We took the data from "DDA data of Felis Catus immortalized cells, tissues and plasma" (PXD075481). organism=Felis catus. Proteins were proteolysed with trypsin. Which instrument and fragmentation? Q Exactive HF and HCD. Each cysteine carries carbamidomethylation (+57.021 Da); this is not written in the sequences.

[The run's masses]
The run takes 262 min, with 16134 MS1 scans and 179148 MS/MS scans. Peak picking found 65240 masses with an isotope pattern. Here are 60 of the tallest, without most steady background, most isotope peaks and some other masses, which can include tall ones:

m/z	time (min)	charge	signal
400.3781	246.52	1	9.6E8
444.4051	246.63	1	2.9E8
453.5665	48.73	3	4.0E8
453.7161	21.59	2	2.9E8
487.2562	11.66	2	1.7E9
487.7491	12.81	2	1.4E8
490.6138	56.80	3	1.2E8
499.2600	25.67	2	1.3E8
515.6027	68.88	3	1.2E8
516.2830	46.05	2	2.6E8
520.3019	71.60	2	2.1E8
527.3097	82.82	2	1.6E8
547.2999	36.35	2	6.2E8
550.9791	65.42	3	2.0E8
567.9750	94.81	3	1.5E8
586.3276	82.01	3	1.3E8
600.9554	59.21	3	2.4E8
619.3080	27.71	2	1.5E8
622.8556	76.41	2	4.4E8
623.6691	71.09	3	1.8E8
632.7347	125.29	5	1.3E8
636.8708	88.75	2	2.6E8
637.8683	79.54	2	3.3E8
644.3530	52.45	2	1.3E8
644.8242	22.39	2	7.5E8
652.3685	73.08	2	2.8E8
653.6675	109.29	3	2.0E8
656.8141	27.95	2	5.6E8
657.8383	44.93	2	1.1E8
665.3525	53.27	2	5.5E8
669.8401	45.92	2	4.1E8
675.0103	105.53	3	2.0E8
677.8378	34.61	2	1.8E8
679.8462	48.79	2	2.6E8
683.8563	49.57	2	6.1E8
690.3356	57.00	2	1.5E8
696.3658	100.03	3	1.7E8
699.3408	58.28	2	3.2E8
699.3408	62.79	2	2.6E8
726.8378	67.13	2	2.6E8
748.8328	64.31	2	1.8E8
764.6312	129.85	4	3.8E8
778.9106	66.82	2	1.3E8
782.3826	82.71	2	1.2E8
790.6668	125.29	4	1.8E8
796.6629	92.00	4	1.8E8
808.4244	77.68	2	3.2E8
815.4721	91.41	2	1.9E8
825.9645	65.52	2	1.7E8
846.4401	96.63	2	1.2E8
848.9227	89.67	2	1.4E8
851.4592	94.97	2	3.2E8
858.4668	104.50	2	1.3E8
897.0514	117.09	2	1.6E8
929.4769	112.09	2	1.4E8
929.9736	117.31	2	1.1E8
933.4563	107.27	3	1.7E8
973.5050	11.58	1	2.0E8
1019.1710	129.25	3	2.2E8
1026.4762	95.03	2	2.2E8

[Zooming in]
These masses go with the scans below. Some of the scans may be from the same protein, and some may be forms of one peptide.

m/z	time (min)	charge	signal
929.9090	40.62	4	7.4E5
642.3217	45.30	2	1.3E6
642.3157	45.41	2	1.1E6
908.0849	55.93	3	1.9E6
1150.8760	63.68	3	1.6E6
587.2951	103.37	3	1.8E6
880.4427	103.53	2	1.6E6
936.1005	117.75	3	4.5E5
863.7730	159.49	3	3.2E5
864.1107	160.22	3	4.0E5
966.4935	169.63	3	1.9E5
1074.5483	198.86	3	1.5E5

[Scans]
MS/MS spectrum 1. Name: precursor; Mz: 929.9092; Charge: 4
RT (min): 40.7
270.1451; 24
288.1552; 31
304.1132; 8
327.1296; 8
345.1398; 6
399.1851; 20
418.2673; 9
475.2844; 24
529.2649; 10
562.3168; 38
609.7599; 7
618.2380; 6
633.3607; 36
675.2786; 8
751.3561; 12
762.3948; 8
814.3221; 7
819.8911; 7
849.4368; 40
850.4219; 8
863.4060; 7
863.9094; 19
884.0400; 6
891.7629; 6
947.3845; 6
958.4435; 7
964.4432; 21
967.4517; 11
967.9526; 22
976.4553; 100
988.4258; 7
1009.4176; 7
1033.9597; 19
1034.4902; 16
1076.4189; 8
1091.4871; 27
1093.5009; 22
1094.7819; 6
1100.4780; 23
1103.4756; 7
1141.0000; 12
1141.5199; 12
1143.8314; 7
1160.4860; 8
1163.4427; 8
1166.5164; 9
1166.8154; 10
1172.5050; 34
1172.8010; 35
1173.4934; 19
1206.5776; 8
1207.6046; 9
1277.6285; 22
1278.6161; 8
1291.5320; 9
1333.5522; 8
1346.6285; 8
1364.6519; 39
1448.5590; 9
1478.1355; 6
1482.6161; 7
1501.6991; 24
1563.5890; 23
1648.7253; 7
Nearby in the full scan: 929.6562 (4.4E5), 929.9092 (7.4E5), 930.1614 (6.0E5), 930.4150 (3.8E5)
Sequence: SLSESQEDEKDDAVDDPESHHSALEDSEASGGLTK with an M+2 precursor
Confidence: 0.90
Other candidates: SLSESQ(+0.98)EDEKDDAVDDPESHHSALEDSEASGGLTK with an M+1 precursor [0.05]
Deamidation and a 13C precursor both add about 1 Da.
From: A kinase-anchoring proteins AKAP-5 and AKAP-12 calmodulin (CaM)-binding domain-containing protein (AKAP12, A0ABI7Y1Y1)
Ion assignments (top candidate): y(4) at 418.2673 | y(5) at 475.2844 | y(6) at 562.3168 | y(7) at 633.3607 | y(8) at 762.3948 | y(9) at 849.4368 | y(10) at 964.4432 | y(11) at 1093.5009 | y(12) at 1206.5776 | y(13) at 1277.6285 | y(14) at 1364.6519 | y(15) at 1501.6991 | y(15)^2 at 751.3561 | y(16)^2 at 819.8911 | y(17)^2 at 863.4060 | y(19)^2 at 976.4553 | y(20)^2 at 1033.9597 | y(21)^2 at 1091.4871 | y(22)^2 at 1141.0000 | b(3) at 288.1552 | y(14)-H2O at 1346.6285 | y(19)-H2O^2 at 967.4517 | y(19)-NH3^2 at 967.9526 | b(3)-H2O at 270.1451 | b(4)-H2O at 399.1851 | internal SES at 304.1132 | internal ESQ-H2O at 327.1296 | internal ESQ at 345.1398 | y(17)^2 isotope at 863.9094

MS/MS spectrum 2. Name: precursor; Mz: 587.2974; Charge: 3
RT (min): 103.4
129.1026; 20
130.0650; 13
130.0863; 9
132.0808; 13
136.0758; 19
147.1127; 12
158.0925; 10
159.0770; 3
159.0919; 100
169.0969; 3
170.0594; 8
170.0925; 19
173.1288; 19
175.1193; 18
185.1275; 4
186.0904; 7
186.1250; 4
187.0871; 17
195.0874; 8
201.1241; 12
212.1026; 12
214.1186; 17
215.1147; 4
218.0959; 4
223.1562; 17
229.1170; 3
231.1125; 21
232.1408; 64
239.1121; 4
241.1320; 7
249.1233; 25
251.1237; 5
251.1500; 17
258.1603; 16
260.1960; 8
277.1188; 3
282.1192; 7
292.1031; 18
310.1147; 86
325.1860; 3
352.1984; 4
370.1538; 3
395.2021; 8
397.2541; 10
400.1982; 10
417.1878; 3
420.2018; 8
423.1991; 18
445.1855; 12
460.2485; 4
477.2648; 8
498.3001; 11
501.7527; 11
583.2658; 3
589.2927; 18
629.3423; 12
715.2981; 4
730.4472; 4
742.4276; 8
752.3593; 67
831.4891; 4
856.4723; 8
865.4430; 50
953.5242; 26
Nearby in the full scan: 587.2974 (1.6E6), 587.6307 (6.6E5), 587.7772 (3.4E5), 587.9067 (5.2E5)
Sequence: EFWVNMPNLMTHLK
Confidence: 0.99
Other candidates: -
From: SH3-containing GRB2-like protein 3-interacting protein 1 (SGIP1, A0ABI7Z037)
Ion assignments: y(1) at 147.1127 | y(2) at 260.1960 | y(3) at 397.2541 | y(4) at 498.3001 | y(5) at 629.3423 | y(6) at 742.4276 | y(7) at 856.4723 | y(8) at 953.5242 | y(8)^2 at 477.2648 | b(2) at 277.1188 | y(1)-H2O at 129.1026 | y(1)-NH3 at 130.0863 | b(3)-H2O at 445.1855 | a(2) at 249.1233 | internal PNL at 325.1860 | internal THL at 352.1984 | internal MTH at 370.1538 | internal WVN at 400.1982 | imm(W) at 159.0919

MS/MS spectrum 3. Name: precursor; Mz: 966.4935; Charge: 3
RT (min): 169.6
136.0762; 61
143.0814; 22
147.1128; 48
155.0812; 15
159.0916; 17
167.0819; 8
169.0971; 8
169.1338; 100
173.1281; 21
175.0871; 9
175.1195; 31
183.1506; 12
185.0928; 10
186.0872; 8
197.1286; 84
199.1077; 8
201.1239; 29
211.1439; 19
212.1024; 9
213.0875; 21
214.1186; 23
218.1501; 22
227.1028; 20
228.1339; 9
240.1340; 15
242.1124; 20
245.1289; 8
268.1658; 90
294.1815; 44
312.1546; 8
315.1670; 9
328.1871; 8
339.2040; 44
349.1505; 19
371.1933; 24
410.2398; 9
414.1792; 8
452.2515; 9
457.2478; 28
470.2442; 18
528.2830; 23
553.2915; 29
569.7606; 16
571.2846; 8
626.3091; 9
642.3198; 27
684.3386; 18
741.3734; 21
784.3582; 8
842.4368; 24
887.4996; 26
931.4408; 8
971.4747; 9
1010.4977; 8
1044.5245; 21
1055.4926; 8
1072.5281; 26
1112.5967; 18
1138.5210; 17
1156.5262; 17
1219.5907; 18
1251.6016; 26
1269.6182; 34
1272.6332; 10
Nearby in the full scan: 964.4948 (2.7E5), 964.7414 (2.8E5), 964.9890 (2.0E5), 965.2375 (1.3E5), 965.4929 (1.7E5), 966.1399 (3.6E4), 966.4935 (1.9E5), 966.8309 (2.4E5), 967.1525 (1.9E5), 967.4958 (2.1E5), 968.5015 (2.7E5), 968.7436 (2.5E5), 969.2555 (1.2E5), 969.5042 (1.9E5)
Sequence: GPSPLTMGAQDTLPVAAAFTETVNAYFK
Confidence: 0.99
Other candidates: -
From: SH3-containing GRB2-like protein 3-interacting protein 1 (SGIP1, A0ABI7Z037)
Ion assignments: y(1) at 147.1128 | y(2) at 294.1815 | y(3) at 457.2478 | y(4) at 528.2830 | y(5) at 642.3198 | y(6)^2 at 371.1933 | y(7) at 842.4368 | y(8) at 971.4747 | y(9) at 1072.5281 | y(10) at 1219.5907 | b(2) at 155.0812 | b(3) at 242.1124 | b(5) at 452.2515 | b(6) at 553.2915 | b(7) at 684.3386 | b(8) at 741.3734 | b(11) at 1055.4926 | b(12) at 1156.5262 | b(13) at 1269.6182 | y(11)-H2O at 1272.6332 | b(12)-H2O at 1138.5210 | b(13)-H2O at 1251.6016 | a(3) at 214.1186 | internal AA at 143.0814 | internal PS-H2O at 167.0819 | internal PV-CO at 169.1338 | internal TV-CO at 173.1281 | internal PL-CO at 183.1506 | internal PS at 185.0928 | internal NA at 186.0872 | internal PV at 197.1286 | internal TV at 201.1239 | internal PL at 211.1439 | internal PVA at 268.1658 | internal TVN at 315.1670 | internal PVAA at 339.2040 | internal NAY at 349.1505 | internal PVAAA at 410.2398 | imm(Y) at 136.0762

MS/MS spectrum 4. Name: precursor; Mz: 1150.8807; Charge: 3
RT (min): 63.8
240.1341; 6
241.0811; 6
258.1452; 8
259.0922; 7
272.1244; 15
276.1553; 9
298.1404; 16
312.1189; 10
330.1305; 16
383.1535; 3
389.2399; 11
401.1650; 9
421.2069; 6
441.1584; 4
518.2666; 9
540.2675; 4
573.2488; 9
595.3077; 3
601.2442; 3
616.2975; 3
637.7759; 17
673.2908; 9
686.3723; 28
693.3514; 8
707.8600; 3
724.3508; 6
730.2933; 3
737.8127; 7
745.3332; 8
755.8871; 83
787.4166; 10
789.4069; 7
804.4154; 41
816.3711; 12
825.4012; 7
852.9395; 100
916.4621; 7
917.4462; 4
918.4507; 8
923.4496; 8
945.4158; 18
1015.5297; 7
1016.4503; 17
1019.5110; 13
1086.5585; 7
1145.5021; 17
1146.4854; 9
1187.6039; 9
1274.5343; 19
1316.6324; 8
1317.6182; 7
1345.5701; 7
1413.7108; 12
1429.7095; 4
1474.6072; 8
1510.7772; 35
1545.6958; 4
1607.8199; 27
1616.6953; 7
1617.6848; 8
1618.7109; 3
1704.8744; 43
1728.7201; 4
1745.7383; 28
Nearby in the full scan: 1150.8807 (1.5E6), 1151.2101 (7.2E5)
Sequence: KTEEQEAEAEEAEAAEPPPPETAVETPAELEK with an M+1 precursor
Confidence: 0.99
Other candidates: -
From: A kinase-anchoring proteins AKAP-5 and AKAP-12 calmodulin (CaM)-binding domain-containing protein (AKAP12, A0ABI7Y1Y1)
Ion assignments: y(2) at 276.1553 | y(3) at 389.2399 | y(6) at 686.3723 | y(7) at 787.4166 | y(8) at 916.4621 | y(9) at 1015.5297 | y(10) at 1086.5585 | y(11) at 1187.6039 | y(13) at 1413.7108 | y(14) at 1510.7772 | y(14)^2 at 755.8871 | y(15) at 1607.8199 | y(15)^2 at 804.4154 | y(16) at 1704.8744 | y(16)^2 at 852.9395 | y(17)^2 at 917.4462 | y(25)^2 at 1317.6182 | b(5) at 616.2975 | b(6) at 745.3332 | b(7) at 816.3711 | b(8) at 945.4158 | b(9) at 1016.4503 | b(10) at 1145.5021 | b(10)^2 at 573.2488 | b(11) at 1274.5343 | b(11)^2 at 637.7759 | b(12) at 1345.5701 | b(12)^2 at 673.2908 | b(13) at 1474.6072 | b(13)^2 at 737.8127 | b(15) at 1616.6953 | b(16) at 1745.7383 | y(2)-H2O at 258.1452 | b(16)-NH3 at 1728.7201 | internal EE-H2O at 241.0811 | internal EE at 259.0922 | internal AEA at 272.1244 | internal AEP at 298.1404 | internal EAE-H2O at 312.1189 | internal EAE at 330.1305 | internal EAEA at 401.1650 | internal EPPP at 421.2069 | internal PAELE at 540.2675 | internal PPETAV at 595.3077 | b(15) isotope at 1617.6848

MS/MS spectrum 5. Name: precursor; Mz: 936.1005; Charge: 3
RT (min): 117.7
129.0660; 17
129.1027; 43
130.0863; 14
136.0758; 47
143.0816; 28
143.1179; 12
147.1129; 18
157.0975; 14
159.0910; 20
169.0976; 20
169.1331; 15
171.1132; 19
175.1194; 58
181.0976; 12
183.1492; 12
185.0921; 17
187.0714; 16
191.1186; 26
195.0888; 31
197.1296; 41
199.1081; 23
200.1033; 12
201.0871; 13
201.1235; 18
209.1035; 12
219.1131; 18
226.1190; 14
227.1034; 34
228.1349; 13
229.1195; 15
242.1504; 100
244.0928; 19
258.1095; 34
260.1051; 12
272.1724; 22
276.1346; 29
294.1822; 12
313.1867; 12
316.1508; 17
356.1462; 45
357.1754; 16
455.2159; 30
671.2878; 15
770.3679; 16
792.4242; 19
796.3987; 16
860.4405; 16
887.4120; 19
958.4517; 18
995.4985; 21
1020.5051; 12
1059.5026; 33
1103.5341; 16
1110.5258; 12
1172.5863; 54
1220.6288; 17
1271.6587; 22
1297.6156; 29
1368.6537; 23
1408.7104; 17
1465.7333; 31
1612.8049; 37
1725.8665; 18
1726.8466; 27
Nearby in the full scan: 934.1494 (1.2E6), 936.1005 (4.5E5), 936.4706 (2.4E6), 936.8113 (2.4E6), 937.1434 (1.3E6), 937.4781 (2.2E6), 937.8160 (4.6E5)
Sequence: AFGAGADFVMLGGMLAGHNESGGELIER
Confidence: 0.90
Other candidates: -
From: GMP reductase (GMPR2, A0ABI8A1I7)
Ion assignments: y(1) at 175.1194 | y(8) at 860.4405 | y(10) at 1103.5341 | y(12) at 1297.6156 | y(13) at 1368.6537 | b(2) at 219.1131 | b(3) at 276.1346 | a(2) at 191.1186
Probable second peptide in the scan: AAVAPEEVSEVIFGHVLTAGCGQNPVR [z=3] - b(2) at 143.0816 | b(3) at 242.1504 | b(4) at 313.1867 | y(8) at 887.4120 | y(9) at 958.4517 | y(10) at 1059.5026 | y(11) at 1172.5863 | y(12) at 1271.6587 | y(13) at 1408.7104 | y(14) at 1465.7333 | y(15) at 1612.8049

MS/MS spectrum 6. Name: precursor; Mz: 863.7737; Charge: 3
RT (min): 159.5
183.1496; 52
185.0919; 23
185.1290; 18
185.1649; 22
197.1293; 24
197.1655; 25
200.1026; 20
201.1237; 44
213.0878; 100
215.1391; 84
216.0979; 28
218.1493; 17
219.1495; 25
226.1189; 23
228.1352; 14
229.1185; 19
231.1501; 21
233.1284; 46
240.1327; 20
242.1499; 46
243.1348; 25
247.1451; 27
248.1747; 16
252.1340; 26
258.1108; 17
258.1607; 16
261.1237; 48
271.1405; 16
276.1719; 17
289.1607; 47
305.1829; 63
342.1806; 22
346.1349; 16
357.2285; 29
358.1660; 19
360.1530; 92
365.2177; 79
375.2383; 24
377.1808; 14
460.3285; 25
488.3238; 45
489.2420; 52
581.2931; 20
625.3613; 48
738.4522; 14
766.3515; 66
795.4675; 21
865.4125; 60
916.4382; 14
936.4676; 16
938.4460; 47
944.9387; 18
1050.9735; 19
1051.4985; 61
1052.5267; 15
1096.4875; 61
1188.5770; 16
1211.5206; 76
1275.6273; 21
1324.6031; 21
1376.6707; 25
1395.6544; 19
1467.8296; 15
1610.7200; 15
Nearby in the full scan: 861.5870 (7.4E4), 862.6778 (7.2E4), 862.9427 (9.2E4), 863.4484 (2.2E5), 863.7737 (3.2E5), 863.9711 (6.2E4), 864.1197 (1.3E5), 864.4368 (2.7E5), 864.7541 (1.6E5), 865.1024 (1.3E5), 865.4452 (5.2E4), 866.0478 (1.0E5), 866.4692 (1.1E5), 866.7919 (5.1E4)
Sequence: IGIAAQALGISQAALDCAVNYAENR
Confidence: 0.98
Other candidates: -
From: short-chain acyl-CoA dehydrogenase (ACADS, A0ABI7YVI9)
Ion assignments: y(2) at 289.1607 | y(4) at 489.2420 | y(6) at 766.3515 | y(7) at 865.4125 | y(8) at 936.4676 | y(9) at 1096.4875 | y(10) at 1211.5206 | y(11) at 1324.6031 | y(12) at 1395.6544 | b(7) at 625.3613 | b(8) at 738.4522 | b(9) at 795.4675 | internal GIA at 242.1499 | internal AAQ at 271.1405 | internal AAQA at 342.1806 | internal VNY at 377.1808

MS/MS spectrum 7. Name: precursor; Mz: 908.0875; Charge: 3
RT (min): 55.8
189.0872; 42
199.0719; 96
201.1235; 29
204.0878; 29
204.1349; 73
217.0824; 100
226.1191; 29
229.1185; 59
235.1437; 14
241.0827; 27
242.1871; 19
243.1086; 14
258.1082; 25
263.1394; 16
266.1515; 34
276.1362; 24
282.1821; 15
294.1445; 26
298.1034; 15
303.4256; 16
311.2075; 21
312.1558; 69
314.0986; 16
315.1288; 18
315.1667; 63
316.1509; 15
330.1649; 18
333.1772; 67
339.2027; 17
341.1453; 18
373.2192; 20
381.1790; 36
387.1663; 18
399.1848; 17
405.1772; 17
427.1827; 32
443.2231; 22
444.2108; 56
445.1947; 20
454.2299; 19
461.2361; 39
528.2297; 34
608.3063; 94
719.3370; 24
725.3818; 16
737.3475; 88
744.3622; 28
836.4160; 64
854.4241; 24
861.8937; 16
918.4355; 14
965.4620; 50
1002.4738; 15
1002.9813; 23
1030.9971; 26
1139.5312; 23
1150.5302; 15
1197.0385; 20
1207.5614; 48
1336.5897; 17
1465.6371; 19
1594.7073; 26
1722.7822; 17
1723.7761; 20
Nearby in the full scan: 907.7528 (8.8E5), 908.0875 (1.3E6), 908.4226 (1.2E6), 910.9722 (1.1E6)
Sequence: ESLDTDGPALKEEEGGQEVEFQEGK with an M+1 precursor
Confidence: 0.99
Other candidates: -
From: A kinase-anchoring proteins AKAP-5 and AKAP-12 calmodulin (CaM)-binding domain-containing protein (AKAP12, A0ABI7Y1Y1)
Ion assignments: y(2) at 204.1349 | y(3) at 333.1772 | y(4) at 461.2361 | y(5) at 608.3063 | y(6) at 737.3475 | y(7) at 836.4160 | y(8) at 965.4620 | y(10) at 1150.5302 | y(11) at 1207.5614 | y(12) at 1336.5897 | y(13) at 1465.6371 | y(14) at 1594.7073 | y(15) at 1722.7822 | y(15)^2 at 861.8937 | y(16)^2 at 918.4355 | y(18)^2 at 1002.4738 | y(19)^2 at 1030.9971 | b(2) at 217.0824 | b(3) at 330.1649 | b(4) at 445.1947 | y(3)-H2O at 315.1667 | y(3)-NH3 at 316.1509 | y(4)-H2O at 443.2231 | y(4)-NH3 at 444.2108 | y(6)-H2O at 719.3370 | b(2)-H2O at 199.0719 | b(3)-H2O at 312.1558 | b(4)-H2O at 427.1827 | b(5)-H2O at 528.2297 | a(2) at 189.0872 | internal SL at 201.1235 | internal GPA at 226.1191 | internal LD at 229.1185 | internal LK at 242.1871 | internal GGQ at 243.1086 | internal QE at 258.1082 | internal FQ at 276.1362 | internal PAL at 282.1821 | internal GQE at 315.1288 | internal GPAL at 339.2027 | internal DGPA at 341.1453 | internal EFQ-H2O at 387.1663 | internal EFQ at 405.1772 | y(18)^2 isotope at 1002.9813 | y(15) isotope at 1723.7761

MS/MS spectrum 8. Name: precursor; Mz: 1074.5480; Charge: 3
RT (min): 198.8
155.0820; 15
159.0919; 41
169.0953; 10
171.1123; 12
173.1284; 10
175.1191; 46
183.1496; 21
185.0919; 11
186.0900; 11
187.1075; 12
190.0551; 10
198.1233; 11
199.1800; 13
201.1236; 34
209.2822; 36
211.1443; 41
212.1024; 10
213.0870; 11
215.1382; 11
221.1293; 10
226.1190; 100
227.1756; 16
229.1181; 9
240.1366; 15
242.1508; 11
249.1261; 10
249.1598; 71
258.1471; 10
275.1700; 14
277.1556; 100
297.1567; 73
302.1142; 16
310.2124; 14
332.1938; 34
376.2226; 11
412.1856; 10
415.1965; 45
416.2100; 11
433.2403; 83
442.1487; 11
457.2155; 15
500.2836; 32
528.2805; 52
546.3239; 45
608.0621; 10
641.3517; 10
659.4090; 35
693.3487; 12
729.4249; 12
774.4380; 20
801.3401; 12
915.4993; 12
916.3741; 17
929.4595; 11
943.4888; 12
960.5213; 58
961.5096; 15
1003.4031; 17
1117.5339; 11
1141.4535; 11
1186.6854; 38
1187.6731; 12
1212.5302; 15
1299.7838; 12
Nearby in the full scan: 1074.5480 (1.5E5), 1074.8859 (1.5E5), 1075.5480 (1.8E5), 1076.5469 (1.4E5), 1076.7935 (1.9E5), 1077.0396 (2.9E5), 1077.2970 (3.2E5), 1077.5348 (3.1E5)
Sequence: YLVTFSPLMDTQDDPQAIIIWDILTGQK
Confidence: 0.90
Other candidates: -
From: Eukaryotic translation initiation factor 3 subunit B (EIF3B, A0ABI7W587)
Ion assignments: y(2) at 275.1700 | y(3) at 332.1938 | y(4) at 433.2403 | y(5) at 546.3239 | y(6) at 659.4090 | y(7) at 774.4380 | y(8) at 960.5213 | y(10) at 1186.6854 | y(11) at 1299.7838 | b(2) at 277.1556 | b(3) at 376.2226 | y(2)-NH3 at 258.1471 | y(4)-NH3 at 416.2100 | y(8)-NH3 at 943.4888 | a(2) at 249.1598 | internal PQA at 297.1567 | internal DPQA at 412.1856 | internal IWD at 415.1965 | internal PLMD at 457.2155 | internal IIWD at 528.2805 | imm(W) at 159.0919

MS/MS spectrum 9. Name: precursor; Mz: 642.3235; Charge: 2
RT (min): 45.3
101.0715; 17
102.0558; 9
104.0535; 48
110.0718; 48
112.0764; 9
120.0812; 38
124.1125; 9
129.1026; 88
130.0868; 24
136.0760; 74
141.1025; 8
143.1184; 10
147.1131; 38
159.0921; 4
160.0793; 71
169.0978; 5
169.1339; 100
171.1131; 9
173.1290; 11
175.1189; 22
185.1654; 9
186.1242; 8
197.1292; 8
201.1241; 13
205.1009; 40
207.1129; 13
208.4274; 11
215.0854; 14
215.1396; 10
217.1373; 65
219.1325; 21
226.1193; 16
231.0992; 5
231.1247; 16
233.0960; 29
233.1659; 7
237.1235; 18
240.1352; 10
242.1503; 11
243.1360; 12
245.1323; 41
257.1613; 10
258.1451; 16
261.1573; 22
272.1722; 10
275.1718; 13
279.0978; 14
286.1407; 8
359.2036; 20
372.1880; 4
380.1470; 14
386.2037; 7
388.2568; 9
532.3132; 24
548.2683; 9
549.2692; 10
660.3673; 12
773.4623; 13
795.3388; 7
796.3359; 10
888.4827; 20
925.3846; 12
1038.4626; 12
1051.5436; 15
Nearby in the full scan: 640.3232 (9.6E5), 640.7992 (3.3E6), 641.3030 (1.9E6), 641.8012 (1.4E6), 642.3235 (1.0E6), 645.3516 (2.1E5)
Sequence: MTYDIQGSLQK
Confidence: 0.99
Other candidates: -
From: AP-3 complex subunit delta domain-containing protein (AP3D1, A0ABI8AS10)
Ion assignments: y(1) at 147.1131 | y(2) at 275.1718 | y(3) at 388.2568 | y(5) at 532.3132 | y(6) at 660.3673 | y(8) at 888.4827 | y(9) at 1051.5436 | b(2) at 233.0960 | y(1)-H2O at 129.1026 | y(1)-NH3 at 130.0868 | y(2)-H2O at 257.1613 | y(2)-NH3 at 258.1451 | b(2)-H2O at 215.0854 | a(2) at 205.1009 | internal TYD at 380.1470 | internal IQGS at 386.2037 | imm(Q) at 101.0715 | imm(M) at 104.0535 | imm(Y) at 136.0760

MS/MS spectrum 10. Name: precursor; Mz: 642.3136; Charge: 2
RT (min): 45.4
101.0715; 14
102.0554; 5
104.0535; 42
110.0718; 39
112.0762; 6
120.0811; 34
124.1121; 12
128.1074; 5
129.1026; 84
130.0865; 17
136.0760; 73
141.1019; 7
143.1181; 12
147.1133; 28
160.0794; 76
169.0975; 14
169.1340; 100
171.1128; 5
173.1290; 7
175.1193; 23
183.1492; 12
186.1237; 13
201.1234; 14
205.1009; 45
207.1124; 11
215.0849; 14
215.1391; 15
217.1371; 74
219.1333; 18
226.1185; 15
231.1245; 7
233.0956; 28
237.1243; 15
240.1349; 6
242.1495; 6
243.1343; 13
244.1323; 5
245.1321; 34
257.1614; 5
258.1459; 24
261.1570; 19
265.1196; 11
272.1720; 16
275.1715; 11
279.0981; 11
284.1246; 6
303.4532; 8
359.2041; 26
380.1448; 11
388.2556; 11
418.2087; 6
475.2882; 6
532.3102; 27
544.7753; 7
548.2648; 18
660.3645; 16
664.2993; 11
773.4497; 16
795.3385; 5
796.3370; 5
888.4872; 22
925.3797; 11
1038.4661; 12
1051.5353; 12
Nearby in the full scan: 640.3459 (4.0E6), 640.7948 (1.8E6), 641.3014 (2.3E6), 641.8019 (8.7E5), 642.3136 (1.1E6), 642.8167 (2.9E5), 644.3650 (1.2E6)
The same precursor as scan 9 and at about the same time. The peaks in common include that scan's b(2), y(1), y(2), y(3), y(5), y(6), y(8) and y(9).
Sequence: MTYDIQGSLQK
Confidence: 0.99
Other candidates: -
From: AP-3 complex subunit delta domain-containing protein (AP3D1, A0ABI8AS10)
Ion assignments: y(1) at 147.1133 | y(2) at 275.1715 | y(3) at 388.2556 | y(4) at 475.2882 | y(5) at 532.3102 | y(6) at 660.3645 | y(7) at 773.4497 | y(8) at 888.4872 | y(9) at 1051.5353 | b(2) at 233.0956 | y(1)-H2O at 129.1026 | y(1)-NH3 at 130.0865 | y(2)-H2O at 257.1614 | y(2)-NH3 at 258.1459 | b(2)-H2O at 215.0849 | a(2) at 205.1009 | internal TYD at 380.1448 | imm(Q) at 101.0715 | imm(M) at 104.0535 | imm(Y) at 136.0760

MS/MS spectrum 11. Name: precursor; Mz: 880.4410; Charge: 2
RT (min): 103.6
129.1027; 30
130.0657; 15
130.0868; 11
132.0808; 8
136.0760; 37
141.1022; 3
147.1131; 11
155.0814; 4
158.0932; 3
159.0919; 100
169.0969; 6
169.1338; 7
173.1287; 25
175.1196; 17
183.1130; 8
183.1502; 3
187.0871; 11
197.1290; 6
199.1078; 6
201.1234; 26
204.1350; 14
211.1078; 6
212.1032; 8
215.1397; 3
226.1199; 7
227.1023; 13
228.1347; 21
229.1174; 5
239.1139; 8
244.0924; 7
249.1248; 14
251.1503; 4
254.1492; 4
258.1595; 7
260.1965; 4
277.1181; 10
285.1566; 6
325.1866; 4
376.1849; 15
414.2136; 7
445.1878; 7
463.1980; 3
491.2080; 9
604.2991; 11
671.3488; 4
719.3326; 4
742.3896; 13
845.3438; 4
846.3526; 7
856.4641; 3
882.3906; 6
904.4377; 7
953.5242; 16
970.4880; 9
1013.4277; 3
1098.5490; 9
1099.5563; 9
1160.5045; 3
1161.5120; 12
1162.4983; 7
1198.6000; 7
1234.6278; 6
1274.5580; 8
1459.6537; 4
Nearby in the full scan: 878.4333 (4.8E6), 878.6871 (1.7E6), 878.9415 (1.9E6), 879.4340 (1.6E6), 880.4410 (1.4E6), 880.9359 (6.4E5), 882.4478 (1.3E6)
Same neutral mass as scan 2, at another charge and at about the same time. Shared peaks include that scan's b(2), y(1), y(2), y(7) and y(8).
Sequence: EFWVNMPNLMTHLK
Confidence: 0.99
Other candidates: -
From: SH3-containing GRB2-like protein 3-interacting protein 1 (SGIP1, A0ABI7Z037)
Ion assignments: y(1) at 147.1131 | y(2) at 260.1965 | y(7) at 856.4641 | y(8) at 953.5242 | y(10) at 1198.6000 | y(12)^2 at 742.3896 | b(2) at 277.1181 | b(3) at 463.1980 | y(1)-H2O at 129.1027 | y(1)-NH3 at 130.0868 | b(3)-H2O at 445.1878 | a(2) at 249.1248 | internal PNL at 325.1866 | imm(W) at 159.0919
Probable second peptide in the scan: LNWAFNMYDLDGDGK [z=2] - y(2) at 204.1350 | b(2) at 228.1347 | y(4) at 376.1849 | b(3) at 414.2136 | y(5) at 491.2080 | y(9) at 1013.4277

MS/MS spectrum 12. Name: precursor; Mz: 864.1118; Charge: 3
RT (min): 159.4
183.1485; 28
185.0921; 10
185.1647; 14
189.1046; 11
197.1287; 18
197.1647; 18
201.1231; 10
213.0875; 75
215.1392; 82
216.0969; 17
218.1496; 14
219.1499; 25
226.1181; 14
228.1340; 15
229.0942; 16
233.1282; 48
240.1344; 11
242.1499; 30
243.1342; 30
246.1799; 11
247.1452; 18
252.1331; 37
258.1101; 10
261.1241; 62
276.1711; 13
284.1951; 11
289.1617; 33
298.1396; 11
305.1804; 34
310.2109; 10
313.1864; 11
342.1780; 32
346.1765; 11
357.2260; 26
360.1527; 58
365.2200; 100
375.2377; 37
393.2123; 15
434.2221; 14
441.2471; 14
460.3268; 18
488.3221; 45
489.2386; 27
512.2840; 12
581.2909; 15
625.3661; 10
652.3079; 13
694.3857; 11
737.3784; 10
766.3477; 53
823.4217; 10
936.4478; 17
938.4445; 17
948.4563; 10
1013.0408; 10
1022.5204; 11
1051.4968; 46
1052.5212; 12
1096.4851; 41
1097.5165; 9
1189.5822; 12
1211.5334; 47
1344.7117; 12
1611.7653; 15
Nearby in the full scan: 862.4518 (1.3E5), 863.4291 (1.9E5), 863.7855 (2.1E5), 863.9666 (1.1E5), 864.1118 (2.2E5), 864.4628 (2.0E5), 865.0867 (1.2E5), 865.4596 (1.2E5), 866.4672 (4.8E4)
Sequence: IGIAAQALGISQAALDCAVNYAENR with an M+1 precursor
Confidence: 0.85
Other candidates: -
From: short-chain acyl-CoA dehydrogenase (ACADS, A0ABI7YVI9)
Ion assignments: y(2) at 289.1617 | y(4) at 489.2386 | y(5) at 652.3079 | y(6) at 766.3477 | y(8) at 936.4478 | y(9) at 1096.4851 | y(10) at 1211.5334 | b(3) at 284.1951 | b(7) at 625.3661

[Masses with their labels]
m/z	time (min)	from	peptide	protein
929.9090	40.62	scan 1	SLSESQEDEKDDAVDDPESHHSALEDSEASGGLTK with an M+2 precursor	AKAP12
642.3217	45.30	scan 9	MTYDIQGSLQK	AP3D1
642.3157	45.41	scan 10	MTYDIQGSLQK	AP3D1
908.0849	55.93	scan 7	ESLDTDGPALKEEEGGQEVEFQEGK with an M+1 precursor	AKAP12
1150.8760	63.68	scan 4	KTEEQEAEAEEAEAAEPPPPETAVETPAELEK with an M+1 precursor	AKAP12
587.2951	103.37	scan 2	EFWVNMPNLMTHLK	SGIP1
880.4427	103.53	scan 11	EFWVNMPNLMTHLK	SGIP1
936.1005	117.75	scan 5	AFGAGADFVMLGGMLAGHNESGGELIER	GMPR2
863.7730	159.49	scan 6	IGIAAQALGISQAALDCAVNYAENR	ACADS
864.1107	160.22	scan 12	IGIAAQALGISQAALDCAVNYAENR with an M+1 precursor	ACADS
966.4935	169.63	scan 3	GPSPLTMGAQDTLPVAAAFTETVNAYFK	SGIP1
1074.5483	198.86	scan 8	YLVTFSPLMDTQDDPQAIIIWDILTGQK	EIF3B

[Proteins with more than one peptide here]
- Scans 1, 4 and 7: 3 peptides of A kinase-anchoring proteins AKAP-5 and AKAP-12 calmodulin (CaM)-binding domain-containing protein (AKAP12, A0ABI7Y1Y1). These scans cover residues 320-351 and 1584-1643 of its 1675 residues.
- Scans 2, 3 and 11: 2 peptides of SH3-containing GRB2-like protein 3-interacting protein 1 (SGIP1, A0ABI7Z037). These scans cover residues 574-601 and 670-683 of its 854 residues.